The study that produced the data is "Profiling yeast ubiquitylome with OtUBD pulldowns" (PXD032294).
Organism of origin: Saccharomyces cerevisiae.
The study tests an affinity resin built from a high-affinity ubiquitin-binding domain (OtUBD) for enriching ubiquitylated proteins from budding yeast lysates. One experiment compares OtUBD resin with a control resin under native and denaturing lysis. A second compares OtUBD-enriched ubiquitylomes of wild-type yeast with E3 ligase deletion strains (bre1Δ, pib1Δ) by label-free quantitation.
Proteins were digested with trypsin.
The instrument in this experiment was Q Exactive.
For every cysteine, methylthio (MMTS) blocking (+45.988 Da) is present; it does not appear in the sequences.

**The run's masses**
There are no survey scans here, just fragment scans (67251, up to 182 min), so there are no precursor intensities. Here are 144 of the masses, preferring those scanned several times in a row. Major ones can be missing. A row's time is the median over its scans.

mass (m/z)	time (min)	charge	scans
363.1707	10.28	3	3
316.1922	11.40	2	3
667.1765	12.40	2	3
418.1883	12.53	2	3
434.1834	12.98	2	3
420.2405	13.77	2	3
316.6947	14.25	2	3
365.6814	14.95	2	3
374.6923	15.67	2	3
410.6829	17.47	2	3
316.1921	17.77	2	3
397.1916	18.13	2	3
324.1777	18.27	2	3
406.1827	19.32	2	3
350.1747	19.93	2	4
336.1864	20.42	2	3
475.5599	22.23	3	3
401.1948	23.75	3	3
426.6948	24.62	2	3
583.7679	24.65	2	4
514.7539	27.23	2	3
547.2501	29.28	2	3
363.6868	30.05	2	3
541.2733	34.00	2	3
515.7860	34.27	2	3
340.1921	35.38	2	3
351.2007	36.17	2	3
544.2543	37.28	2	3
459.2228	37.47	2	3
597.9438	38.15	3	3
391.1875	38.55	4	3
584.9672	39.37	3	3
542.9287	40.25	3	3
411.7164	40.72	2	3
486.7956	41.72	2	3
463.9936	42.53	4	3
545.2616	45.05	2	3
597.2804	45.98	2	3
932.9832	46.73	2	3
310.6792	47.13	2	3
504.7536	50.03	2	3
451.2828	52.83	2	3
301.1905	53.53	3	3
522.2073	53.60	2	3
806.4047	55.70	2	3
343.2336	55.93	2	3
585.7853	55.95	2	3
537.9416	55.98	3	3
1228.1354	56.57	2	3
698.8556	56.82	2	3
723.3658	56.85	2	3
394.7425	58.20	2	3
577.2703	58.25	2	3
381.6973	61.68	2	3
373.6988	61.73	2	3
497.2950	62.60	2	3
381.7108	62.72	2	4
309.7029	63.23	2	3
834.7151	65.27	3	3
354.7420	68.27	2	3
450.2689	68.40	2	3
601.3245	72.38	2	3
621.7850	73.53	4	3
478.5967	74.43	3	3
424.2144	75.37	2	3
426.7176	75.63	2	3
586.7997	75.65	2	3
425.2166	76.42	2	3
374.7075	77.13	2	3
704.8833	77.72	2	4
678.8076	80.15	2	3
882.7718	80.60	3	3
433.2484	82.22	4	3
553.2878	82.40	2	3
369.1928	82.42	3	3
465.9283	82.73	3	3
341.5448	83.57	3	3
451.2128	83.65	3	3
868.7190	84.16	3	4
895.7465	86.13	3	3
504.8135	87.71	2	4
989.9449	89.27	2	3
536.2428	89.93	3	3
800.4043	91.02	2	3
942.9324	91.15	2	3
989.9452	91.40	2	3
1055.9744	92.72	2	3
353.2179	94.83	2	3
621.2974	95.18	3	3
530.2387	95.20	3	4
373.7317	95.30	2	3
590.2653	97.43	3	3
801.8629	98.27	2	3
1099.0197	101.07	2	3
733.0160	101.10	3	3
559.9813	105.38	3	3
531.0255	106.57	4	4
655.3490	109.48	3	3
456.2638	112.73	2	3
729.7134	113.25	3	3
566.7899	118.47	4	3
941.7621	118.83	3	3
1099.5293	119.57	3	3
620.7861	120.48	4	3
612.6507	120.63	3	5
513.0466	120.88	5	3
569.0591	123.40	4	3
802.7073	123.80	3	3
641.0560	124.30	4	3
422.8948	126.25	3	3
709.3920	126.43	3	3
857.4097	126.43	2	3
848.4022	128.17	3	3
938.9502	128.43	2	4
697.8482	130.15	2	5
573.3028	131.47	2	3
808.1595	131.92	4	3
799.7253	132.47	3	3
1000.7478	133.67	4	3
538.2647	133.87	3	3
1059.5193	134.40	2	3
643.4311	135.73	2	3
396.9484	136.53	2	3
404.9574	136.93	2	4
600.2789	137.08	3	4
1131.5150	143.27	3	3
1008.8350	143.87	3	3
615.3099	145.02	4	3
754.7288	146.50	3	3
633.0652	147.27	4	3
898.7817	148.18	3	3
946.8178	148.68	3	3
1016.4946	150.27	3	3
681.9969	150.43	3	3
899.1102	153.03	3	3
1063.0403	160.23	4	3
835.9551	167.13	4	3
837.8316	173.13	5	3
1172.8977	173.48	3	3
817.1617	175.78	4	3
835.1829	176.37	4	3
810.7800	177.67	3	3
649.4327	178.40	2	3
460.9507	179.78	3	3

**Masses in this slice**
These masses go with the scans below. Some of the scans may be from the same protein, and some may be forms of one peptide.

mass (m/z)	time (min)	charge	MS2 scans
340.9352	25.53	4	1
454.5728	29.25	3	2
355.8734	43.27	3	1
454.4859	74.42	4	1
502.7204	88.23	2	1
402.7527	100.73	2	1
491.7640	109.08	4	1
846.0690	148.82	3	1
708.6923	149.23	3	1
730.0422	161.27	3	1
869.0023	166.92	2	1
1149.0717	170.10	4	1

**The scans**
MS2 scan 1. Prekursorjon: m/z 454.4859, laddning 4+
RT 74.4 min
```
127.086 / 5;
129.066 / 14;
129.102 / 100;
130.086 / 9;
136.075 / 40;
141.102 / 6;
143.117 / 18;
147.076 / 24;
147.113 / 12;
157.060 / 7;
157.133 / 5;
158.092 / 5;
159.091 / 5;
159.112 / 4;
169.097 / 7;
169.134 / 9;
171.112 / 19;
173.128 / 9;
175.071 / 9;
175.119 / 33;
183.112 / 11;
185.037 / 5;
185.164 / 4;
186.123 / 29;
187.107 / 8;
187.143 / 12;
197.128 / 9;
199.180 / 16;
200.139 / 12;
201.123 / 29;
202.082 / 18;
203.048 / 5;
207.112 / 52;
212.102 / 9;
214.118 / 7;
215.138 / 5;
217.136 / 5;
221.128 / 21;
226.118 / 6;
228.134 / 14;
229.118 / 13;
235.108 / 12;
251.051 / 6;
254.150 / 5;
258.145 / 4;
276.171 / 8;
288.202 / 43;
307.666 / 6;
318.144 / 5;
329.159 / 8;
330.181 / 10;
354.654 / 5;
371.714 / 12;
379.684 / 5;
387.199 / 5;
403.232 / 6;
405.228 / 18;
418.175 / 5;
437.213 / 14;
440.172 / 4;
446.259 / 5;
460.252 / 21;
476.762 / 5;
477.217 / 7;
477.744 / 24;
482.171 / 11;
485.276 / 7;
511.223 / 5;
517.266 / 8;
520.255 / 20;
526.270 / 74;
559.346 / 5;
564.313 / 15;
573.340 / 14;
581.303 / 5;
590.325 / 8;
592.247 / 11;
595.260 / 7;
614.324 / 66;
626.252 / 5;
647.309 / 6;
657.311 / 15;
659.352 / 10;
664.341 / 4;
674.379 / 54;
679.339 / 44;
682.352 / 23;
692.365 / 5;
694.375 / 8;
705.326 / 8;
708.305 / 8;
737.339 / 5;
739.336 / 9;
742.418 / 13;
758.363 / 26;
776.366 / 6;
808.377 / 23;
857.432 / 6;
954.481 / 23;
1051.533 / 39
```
Interpretation: SSNVTFKPPVTHDMVR, secure, 99%
Identified fragments:
147.076	a2
157.060	b2-H2O
158.092	y1-NH3
175.071	b2
175.119	y1
329.159	y5++
379.684	y6++
405.228	y3
477.744	y8++
517.266	y9-H2O++
520.255	y4
526.270	y9++
647.309	int. PPVTHD
657.311	y5
758.363	y6
857.432	y7
954.481	y8
1051.533	y9

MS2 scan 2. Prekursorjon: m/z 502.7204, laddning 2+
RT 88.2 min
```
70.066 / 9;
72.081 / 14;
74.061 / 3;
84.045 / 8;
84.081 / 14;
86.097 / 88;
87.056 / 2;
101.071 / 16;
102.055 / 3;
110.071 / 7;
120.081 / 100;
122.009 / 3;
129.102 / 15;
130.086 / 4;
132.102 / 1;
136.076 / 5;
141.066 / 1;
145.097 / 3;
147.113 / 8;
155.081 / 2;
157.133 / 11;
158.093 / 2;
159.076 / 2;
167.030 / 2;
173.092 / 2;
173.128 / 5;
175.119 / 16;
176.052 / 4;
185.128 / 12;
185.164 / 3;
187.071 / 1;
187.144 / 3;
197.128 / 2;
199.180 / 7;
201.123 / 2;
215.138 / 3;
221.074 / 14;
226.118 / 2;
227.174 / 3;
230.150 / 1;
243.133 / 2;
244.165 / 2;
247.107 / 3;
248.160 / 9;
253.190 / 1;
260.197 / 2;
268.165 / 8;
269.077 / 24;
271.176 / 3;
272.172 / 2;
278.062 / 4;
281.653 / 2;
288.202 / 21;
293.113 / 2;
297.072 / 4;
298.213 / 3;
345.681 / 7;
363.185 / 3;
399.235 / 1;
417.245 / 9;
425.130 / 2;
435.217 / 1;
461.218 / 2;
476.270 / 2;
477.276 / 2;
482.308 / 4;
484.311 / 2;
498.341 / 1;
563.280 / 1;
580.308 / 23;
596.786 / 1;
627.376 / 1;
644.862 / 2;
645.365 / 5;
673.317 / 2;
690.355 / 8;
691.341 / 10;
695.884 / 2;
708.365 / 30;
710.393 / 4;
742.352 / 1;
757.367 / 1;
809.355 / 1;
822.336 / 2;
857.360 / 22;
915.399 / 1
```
Interpretation: FCQYEIR, secure, 99%
Identified fragments:
84.045	imm. E-H2O
86.097	imm. L/I
101.071	imm. Q
102.055	imm. E
120.081	imm. F
136.076	imm. Y
158.093	y1-NH3
175.119	y1
215.138	int. EI-CO
243.133	int. EI
269.077	a2
271.176	y2-NH3
278.062	int. CQ
281.653	y4-H2O++
288.202	y2
293.113	int. YE
297.072	b2
345.681	y5-H2O++
399.235	y3-H2O
417.245	y3
425.130	b3
563.280	y4-NH3
580.308	y4
690.355	y5-H2O
691.341	y5-NH3
708.365	y5
857.360	y6

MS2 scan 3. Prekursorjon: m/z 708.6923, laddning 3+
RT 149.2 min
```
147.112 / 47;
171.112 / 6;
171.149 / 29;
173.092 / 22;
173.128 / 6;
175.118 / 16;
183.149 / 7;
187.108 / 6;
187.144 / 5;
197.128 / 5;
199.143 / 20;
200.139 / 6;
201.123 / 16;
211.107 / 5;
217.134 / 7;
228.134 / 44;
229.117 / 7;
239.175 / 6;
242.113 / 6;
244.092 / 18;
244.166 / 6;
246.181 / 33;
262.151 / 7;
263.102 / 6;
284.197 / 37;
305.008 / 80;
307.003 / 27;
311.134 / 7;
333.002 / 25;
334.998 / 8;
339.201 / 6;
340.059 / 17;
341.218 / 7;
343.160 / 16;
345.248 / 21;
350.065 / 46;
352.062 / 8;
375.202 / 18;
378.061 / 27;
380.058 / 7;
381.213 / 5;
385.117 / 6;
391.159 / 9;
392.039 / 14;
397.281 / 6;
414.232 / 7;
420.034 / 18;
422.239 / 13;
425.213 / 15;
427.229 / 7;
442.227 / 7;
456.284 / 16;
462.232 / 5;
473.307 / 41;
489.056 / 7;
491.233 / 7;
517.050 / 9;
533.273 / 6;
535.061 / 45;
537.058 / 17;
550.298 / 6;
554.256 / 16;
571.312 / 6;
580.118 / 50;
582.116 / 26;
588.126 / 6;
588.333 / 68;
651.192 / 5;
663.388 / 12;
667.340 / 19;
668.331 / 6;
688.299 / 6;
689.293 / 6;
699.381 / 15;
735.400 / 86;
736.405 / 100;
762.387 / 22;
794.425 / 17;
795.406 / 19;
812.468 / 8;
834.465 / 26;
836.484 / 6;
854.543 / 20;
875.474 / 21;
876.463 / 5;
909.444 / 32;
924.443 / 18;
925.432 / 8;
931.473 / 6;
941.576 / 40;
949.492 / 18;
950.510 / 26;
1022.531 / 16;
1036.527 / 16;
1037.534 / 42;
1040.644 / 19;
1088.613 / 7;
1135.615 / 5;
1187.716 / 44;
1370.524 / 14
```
Interpretation: TASLGNSKDDLLDMIQFGAK, probable, 90%
Identified fragments:
147.112	y1
173.092	b2
200.139	y2-H2O
201.123	y2-NH3
242.113	b3-H2O
422.239	y4
533.273	y5-NH3
550.298	y5
794.425	y7
909.444	y8
1022.531	y9
1135.615	y10

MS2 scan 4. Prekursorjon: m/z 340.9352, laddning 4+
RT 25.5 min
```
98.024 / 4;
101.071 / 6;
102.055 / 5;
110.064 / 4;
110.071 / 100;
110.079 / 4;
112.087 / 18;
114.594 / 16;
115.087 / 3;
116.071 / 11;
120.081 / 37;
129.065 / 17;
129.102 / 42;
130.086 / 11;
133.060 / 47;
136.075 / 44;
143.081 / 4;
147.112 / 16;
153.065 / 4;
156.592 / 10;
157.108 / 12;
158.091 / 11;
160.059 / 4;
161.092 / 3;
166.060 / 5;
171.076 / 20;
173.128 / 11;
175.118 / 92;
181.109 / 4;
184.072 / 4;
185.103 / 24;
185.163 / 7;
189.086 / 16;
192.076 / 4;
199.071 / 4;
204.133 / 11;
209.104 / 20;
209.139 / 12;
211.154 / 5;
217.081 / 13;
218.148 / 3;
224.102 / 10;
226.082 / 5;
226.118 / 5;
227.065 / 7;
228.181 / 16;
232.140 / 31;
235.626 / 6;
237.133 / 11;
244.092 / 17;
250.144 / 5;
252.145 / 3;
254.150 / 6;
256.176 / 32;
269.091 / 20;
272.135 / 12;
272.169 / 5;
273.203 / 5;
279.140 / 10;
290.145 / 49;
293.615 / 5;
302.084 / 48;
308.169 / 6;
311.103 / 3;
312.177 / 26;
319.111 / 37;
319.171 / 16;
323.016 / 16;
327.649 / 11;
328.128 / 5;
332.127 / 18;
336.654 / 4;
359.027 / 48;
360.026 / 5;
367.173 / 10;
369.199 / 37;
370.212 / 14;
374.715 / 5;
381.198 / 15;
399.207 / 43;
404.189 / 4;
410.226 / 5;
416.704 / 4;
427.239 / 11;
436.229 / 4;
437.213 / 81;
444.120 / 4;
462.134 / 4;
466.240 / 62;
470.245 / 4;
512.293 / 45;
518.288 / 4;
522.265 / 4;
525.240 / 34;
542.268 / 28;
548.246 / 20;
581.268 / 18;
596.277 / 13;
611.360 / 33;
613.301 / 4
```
Interpretation: RVNGDAHVISHR, secure, 99%
Identified fragments:
110.071	imm. H
112.087	imm. R-NH3
120.081	b2-NH3++
156.592	y2++
157.108	y1-H2O
158.091	y1-NH3
175.118	y1
228.181	a2
244.092	int. GDA
250.144	y6+++
256.176	b2
308.169	int. AHV
312.177	y2
367.173	b7-NH3++
374.715	y6++
381.198	y3-H2O
399.207	y3
410.226	y7++
416.704	b8-NH3++
427.239	b4
512.293	y4
525.240	b5-NH3
542.268	b5
596.277	b6-NH3
611.360	y5
613.301	b6

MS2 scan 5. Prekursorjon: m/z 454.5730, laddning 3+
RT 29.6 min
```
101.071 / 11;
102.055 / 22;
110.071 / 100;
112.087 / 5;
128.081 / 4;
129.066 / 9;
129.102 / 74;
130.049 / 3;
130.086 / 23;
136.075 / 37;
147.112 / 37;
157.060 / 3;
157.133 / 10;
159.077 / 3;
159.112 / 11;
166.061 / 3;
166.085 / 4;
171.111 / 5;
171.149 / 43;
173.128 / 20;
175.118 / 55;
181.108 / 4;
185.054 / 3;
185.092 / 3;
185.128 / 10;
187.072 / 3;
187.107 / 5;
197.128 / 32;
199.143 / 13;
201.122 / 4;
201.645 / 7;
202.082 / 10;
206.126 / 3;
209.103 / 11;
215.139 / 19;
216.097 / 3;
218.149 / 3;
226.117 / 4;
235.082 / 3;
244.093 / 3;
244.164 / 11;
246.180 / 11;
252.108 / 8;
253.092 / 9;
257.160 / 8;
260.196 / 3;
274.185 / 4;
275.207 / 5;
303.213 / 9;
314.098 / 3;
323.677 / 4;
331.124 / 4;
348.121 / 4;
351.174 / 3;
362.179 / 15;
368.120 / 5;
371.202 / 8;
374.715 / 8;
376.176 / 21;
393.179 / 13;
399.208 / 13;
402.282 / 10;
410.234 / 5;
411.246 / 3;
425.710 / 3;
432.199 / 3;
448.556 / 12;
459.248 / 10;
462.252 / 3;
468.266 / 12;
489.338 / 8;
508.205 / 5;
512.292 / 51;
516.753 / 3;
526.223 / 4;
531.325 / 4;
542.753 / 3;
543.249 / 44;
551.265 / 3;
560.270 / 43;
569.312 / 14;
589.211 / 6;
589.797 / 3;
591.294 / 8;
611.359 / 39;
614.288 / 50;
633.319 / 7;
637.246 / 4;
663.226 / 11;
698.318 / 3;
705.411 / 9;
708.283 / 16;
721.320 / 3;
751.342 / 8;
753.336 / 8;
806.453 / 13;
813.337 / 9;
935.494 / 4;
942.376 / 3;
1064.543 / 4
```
Relative to scan 4, the neutral mass is about 0.99 Da heavier. Shared peaks include that scan's y1, y3, y4, y5, y6++ and y7++. Shifted by that mass: scan 4's b5 to 543.249, b6 to 614.288.
Interpretation: RVN[Deamidated]GDAHVISHR, probable, 90%
Identified fragments:
110.071	imm. H
112.087	imm. R-NH3
175.118	y1
244.093	int. GDA
371.202	b3
374.715	y6++
376.176	b7++
399.208	y3
410.234	y7++
425.710	b8++
512.292	y4
526.223	b5-NH3
543.249	b5
611.359	y5
614.288	b6
751.342	b7

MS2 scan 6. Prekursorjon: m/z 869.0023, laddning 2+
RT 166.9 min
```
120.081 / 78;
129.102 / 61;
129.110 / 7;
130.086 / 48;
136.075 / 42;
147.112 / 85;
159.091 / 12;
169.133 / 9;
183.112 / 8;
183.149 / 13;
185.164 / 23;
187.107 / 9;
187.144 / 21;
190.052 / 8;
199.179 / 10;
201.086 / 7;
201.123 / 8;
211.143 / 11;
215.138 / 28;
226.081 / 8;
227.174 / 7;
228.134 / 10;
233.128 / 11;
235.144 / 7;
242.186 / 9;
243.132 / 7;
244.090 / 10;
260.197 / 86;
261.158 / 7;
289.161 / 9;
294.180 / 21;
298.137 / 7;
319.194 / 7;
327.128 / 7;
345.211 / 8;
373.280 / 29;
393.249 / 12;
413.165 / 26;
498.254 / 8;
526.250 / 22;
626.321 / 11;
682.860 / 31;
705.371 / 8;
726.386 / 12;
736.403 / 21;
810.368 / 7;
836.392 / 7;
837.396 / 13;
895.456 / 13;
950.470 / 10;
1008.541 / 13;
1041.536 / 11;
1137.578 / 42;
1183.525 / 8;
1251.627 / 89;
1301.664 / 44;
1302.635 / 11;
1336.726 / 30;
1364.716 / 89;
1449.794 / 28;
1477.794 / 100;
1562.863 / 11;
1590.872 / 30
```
Interpretation: [Gln->pyro-Glu]-QVSDIVNRIENIIIK, secure, 99%
Identified fragments:
129.102	y1-H2O
130.086	y1-NH3
147.112	y1
183.112	a2
187.107	int. VS
199.179	int. II-CO
215.138	int. IE-CO
226.081	int. EN-H2O
227.174	int. II
228.134	int. NI
242.186	y2-H2O
243.132	int. IE
244.090	int. EN
260.197	y2
298.137	b3
373.280	y3
413.165	b4
498.254	a5
526.250	b5
626.321	b11++
682.860	b12++
895.456	b8
1008.541	b9
1137.578	b10
1251.627	b11
1364.716	b12
1449.794	a13
1477.794	b13
1590.872	b14

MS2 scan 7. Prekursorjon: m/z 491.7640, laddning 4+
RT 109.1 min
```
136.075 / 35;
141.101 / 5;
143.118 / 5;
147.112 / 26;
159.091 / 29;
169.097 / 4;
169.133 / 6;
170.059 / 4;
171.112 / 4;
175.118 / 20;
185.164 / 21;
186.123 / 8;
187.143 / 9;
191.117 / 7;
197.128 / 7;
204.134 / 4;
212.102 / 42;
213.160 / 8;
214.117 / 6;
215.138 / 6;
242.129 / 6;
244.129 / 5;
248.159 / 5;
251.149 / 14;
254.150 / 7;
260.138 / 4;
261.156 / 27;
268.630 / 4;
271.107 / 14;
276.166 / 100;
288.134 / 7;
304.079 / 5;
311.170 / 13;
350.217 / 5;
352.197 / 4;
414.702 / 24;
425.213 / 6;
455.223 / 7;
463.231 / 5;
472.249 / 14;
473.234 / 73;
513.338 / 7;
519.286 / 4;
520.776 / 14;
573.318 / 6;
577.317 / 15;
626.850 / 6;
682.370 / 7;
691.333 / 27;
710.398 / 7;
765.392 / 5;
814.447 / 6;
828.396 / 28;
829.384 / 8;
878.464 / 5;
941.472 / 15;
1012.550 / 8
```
Interpretation: WTPNVNVLVLHGDKDTR, secure, 99%
Identified fragments:
159.091	imm. W
175.118	y1
260.138	a2
276.166	y2
288.134	b2
311.170	int. PNV
350.217	int. VLH
414.702	y7++
425.213	int. PNVN
519.286	y4
520.776	y9++
577.317	y10++
626.850	y11++
691.333	y6
828.396	y7
941.472	y8

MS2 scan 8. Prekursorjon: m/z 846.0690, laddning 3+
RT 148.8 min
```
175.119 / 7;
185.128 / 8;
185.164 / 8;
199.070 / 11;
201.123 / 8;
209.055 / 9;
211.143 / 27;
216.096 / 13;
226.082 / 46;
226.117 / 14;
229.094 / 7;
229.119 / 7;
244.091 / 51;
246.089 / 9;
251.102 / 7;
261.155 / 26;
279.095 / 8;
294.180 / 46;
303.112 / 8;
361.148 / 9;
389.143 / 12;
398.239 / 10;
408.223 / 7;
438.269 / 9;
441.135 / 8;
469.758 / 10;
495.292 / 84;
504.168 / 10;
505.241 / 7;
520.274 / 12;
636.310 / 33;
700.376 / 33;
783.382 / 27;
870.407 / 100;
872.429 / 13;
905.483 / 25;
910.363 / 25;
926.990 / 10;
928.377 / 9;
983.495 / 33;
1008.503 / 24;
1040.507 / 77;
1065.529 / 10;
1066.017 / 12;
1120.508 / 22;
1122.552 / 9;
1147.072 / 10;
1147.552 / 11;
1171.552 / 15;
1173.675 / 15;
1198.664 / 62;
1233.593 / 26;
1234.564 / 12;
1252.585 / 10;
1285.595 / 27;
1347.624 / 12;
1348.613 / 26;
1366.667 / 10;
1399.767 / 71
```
Interpretation: ENYDYSRPLINMGLSFNNFNK, secure, 99%
Identified fragments:
201.123	int. LS
211.143	int. PL
216.096	a2
226.082	b2-H2O
229.094	int. NN
244.091	b2
246.089	int. NM
251.102	int. YS
261.155	y2
279.095	int. YD
303.112	int. NMG
389.143	b3-H2O
408.223	y3
438.269	int. PLIN
504.168	b4-H2O
505.241	y4-NH3
636.310	y5
783.382	y6
870.407	y7
910.363	b7-H2O
928.377	b7
983.495	y8
1040.507	y9
1065.529	y18++
1120.508	b9-H2O
1147.072	y19++
1171.552	y10
1233.593	b10-H2O
1234.564	b10-NH3
1285.595	y11
1347.624	b11-H2O
1348.613	b11-NH3

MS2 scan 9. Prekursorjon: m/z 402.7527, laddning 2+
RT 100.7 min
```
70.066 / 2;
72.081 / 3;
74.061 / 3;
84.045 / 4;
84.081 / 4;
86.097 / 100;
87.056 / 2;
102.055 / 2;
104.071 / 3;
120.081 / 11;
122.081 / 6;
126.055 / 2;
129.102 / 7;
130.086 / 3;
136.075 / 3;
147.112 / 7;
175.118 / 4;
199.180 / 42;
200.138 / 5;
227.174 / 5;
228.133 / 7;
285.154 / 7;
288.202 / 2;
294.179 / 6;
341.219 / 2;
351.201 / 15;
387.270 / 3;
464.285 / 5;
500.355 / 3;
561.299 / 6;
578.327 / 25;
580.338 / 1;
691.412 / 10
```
Interpretation: LINIGFK, secure, 99%
Identified fragments:
84.081	imm. K-NH3
86.097	imm. L/I
87.056	imm. N
120.081	imm. F
129.102	y1-H2O
130.086	y1-NH3
147.112	y1
199.180	a2
200.138	int. IN-CO
227.174	b2
228.133	int. IN
285.154	int. NIG
294.179	y2
341.219	b3
351.201	y3
464.285	y4
561.299	y5-NH3
578.327	y5
691.412	y6

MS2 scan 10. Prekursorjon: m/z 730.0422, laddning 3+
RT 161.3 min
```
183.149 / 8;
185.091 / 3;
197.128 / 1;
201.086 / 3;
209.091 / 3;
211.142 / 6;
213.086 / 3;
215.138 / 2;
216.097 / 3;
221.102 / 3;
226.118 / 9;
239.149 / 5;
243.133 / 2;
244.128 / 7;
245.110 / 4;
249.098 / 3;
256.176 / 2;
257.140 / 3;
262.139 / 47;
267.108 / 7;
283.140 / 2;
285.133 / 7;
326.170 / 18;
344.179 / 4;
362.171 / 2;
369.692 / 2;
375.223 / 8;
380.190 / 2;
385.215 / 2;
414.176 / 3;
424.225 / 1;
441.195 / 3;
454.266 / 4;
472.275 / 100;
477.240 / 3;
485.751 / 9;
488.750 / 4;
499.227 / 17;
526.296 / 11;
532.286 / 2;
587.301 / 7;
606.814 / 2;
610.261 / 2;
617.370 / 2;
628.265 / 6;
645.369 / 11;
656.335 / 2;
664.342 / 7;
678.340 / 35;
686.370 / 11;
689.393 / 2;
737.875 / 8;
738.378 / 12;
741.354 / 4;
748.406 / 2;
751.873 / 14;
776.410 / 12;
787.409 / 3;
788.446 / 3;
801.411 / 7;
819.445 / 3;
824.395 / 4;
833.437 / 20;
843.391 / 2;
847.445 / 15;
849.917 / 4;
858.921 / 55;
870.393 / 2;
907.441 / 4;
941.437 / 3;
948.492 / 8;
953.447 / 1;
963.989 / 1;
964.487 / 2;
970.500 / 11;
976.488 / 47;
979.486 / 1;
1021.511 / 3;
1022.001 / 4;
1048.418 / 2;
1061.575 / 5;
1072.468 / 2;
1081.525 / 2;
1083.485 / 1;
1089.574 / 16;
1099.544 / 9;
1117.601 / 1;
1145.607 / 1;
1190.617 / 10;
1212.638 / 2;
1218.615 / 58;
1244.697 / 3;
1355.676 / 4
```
Interpretation: VREFLMAEIEHFVDPLDK, secure, 99%
Identified fragments:
183.149	int. PL-CO
185.091	int. DP-CO
201.086	int. AE
211.142	int. PL
213.086	int. DP
215.138	int. EI-CO
239.149	b2-NH3
243.133	int. EI
244.128	y2-H2O
245.110	y2-NH3
249.098	int. EH-H2O
256.176	b2
257.140	int. HF-CO
262.139	y2
267.108	int. EH
285.133	int. HF
326.170	int. DPL
362.171	int. FVD
375.223	y3
380.190	int. IEH
385.215	b3
414.176	int. EHF
424.225	b7++
441.195	int. DPLD
454.266	y4-H2O
472.275	y4
477.240	y8-NH3++
485.751	y8++
488.750	b8++
499.227	int. HFVD
532.286	b4
587.301	y5
606.814	y10++
617.370	a5
645.369	b5
678.340	b11++
686.370	y6
751.873	b12++
776.410	b6
801.411	b13++
833.437	y7
847.445	b7
849.917	b14-H2O++
858.921	b14++
907.441	b15++
948.492	a8
963.989	b16++
964.487	b16++ isotope
970.500	y8
976.488	b8
1021.511	b17++
1061.575	a9
1081.525	y9-H2O
1089.574	b9
1099.544	y9
1190.617	a10
1218.615	b10
1355.676	b11

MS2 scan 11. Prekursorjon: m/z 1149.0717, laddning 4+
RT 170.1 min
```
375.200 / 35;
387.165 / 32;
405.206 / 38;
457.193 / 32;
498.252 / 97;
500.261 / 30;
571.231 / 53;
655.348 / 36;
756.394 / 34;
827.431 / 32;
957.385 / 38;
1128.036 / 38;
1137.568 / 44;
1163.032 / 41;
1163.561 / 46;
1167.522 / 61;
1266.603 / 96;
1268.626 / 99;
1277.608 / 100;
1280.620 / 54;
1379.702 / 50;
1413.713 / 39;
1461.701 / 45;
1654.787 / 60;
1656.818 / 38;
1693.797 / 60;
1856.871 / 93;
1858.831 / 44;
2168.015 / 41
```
Interpretation: AWEPTEENPIIFNLPATVEVASPNVYADQIEYFSTHITER with an M+2 precursor, uncertain, 50%
Identified fragments:
375.200	int. IFN
387.165	b3
405.206	y3
457.193	int. EPTE
498.252	int. PATVE
571.231	int. PTEEN
655.348	y5
756.394	y6
957.385	b8
1167.522	b10
1654.787	b14

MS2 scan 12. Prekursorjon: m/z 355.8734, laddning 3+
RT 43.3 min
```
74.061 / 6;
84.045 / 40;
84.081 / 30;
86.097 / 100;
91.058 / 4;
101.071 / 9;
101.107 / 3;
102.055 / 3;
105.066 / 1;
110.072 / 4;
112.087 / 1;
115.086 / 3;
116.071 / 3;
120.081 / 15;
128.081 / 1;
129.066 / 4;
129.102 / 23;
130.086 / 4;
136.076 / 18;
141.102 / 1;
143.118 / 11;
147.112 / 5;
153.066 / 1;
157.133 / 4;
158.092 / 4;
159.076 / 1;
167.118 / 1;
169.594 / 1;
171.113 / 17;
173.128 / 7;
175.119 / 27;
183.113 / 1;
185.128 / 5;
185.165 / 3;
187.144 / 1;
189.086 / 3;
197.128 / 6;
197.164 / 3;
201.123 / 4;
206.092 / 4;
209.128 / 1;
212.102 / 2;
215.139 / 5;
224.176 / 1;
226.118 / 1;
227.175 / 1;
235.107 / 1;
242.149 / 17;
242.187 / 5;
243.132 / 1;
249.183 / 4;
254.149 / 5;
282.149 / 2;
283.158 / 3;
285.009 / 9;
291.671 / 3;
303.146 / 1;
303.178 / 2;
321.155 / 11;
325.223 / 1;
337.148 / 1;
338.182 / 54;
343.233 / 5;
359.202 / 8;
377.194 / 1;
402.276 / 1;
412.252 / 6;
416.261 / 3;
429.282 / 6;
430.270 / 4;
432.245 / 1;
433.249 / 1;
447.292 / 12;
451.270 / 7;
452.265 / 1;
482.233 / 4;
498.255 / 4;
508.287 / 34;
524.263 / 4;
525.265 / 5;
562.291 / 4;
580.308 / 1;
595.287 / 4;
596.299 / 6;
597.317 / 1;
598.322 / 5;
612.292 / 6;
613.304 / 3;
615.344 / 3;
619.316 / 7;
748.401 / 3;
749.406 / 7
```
Interpretation: KLTSQGIYR, secure, 99%
Identified fragments:
74.061	imm. T
84.045	imm. Q-NH3
84.081	imm. K-NH3
86.097	imm. L/I
101.071	imm. Q
101.107	a1
112.087	imm. R-NH3
136.076	imm. Y
143.118	int. GI-CO
158.092	y1-NH3
169.594	y2++
171.113	int. GI
175.119	y1
187.144	int. LT-CO
189.086	int. TS
197.128	int. LT-H2O
215.139	int. LT
224.176	b2-H2O
242.187	b2
321.155	y2-NH3
325.223	b3-H2O
338.182	y2
343.233	b3
412.252	b4-H2O
430.270	b4
451.270	y3
508.287	y4
598.322	b6-NH3
615.344	b6
619.316	y5-NH3

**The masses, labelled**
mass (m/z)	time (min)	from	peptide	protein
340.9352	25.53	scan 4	RVNGDAHVISHR	CHO2
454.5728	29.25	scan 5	RVN[Deamidated]GDAHVISHR	CHO2
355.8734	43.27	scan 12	KLTSQGIYR	CHO2
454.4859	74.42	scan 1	SSNVTFKPPVTHDMVR	CHO2
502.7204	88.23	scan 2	FCQYEIR	CHO2
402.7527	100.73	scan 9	LINIGFK	LEU9
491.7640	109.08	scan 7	WTPNVNVLVLHGDKDTR	ISW2
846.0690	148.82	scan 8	ENYDYSRPLINMGLSFNNFNK	CHO2
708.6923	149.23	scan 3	TASLGNSKDDLLDMIQFGAK	ISW2
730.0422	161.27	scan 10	VREFLMAEIEHFVDPLDK	GRS1
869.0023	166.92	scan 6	[Gln->pyro-Glu]-QVSDIVNRIENIIIK	CHO2
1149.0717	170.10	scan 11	AWEPTEENPIIFNLPATVEVASPNVYADQIEYFSTHITER with an M+2 precursor (uncertain)	LEU9, if the peptide is right

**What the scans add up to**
- Scans 1, 2, 4, 5, 6, 8 and 12: 6 peptides of Phosphatidylethanolamine N-methyltransferase (CHO2, P05374). These scans cover residues 30-45, 157-163, 340-360, 513-521, 596-610 and 846-857 of its 869 residues.
- Scans 3 and 7: 2 peptides of ISWI chromatin-remodeling complex ATPase ISW2 (ISW2, Q08773). These scans cover residues 255-271 and 647-666 of its 1120 residues.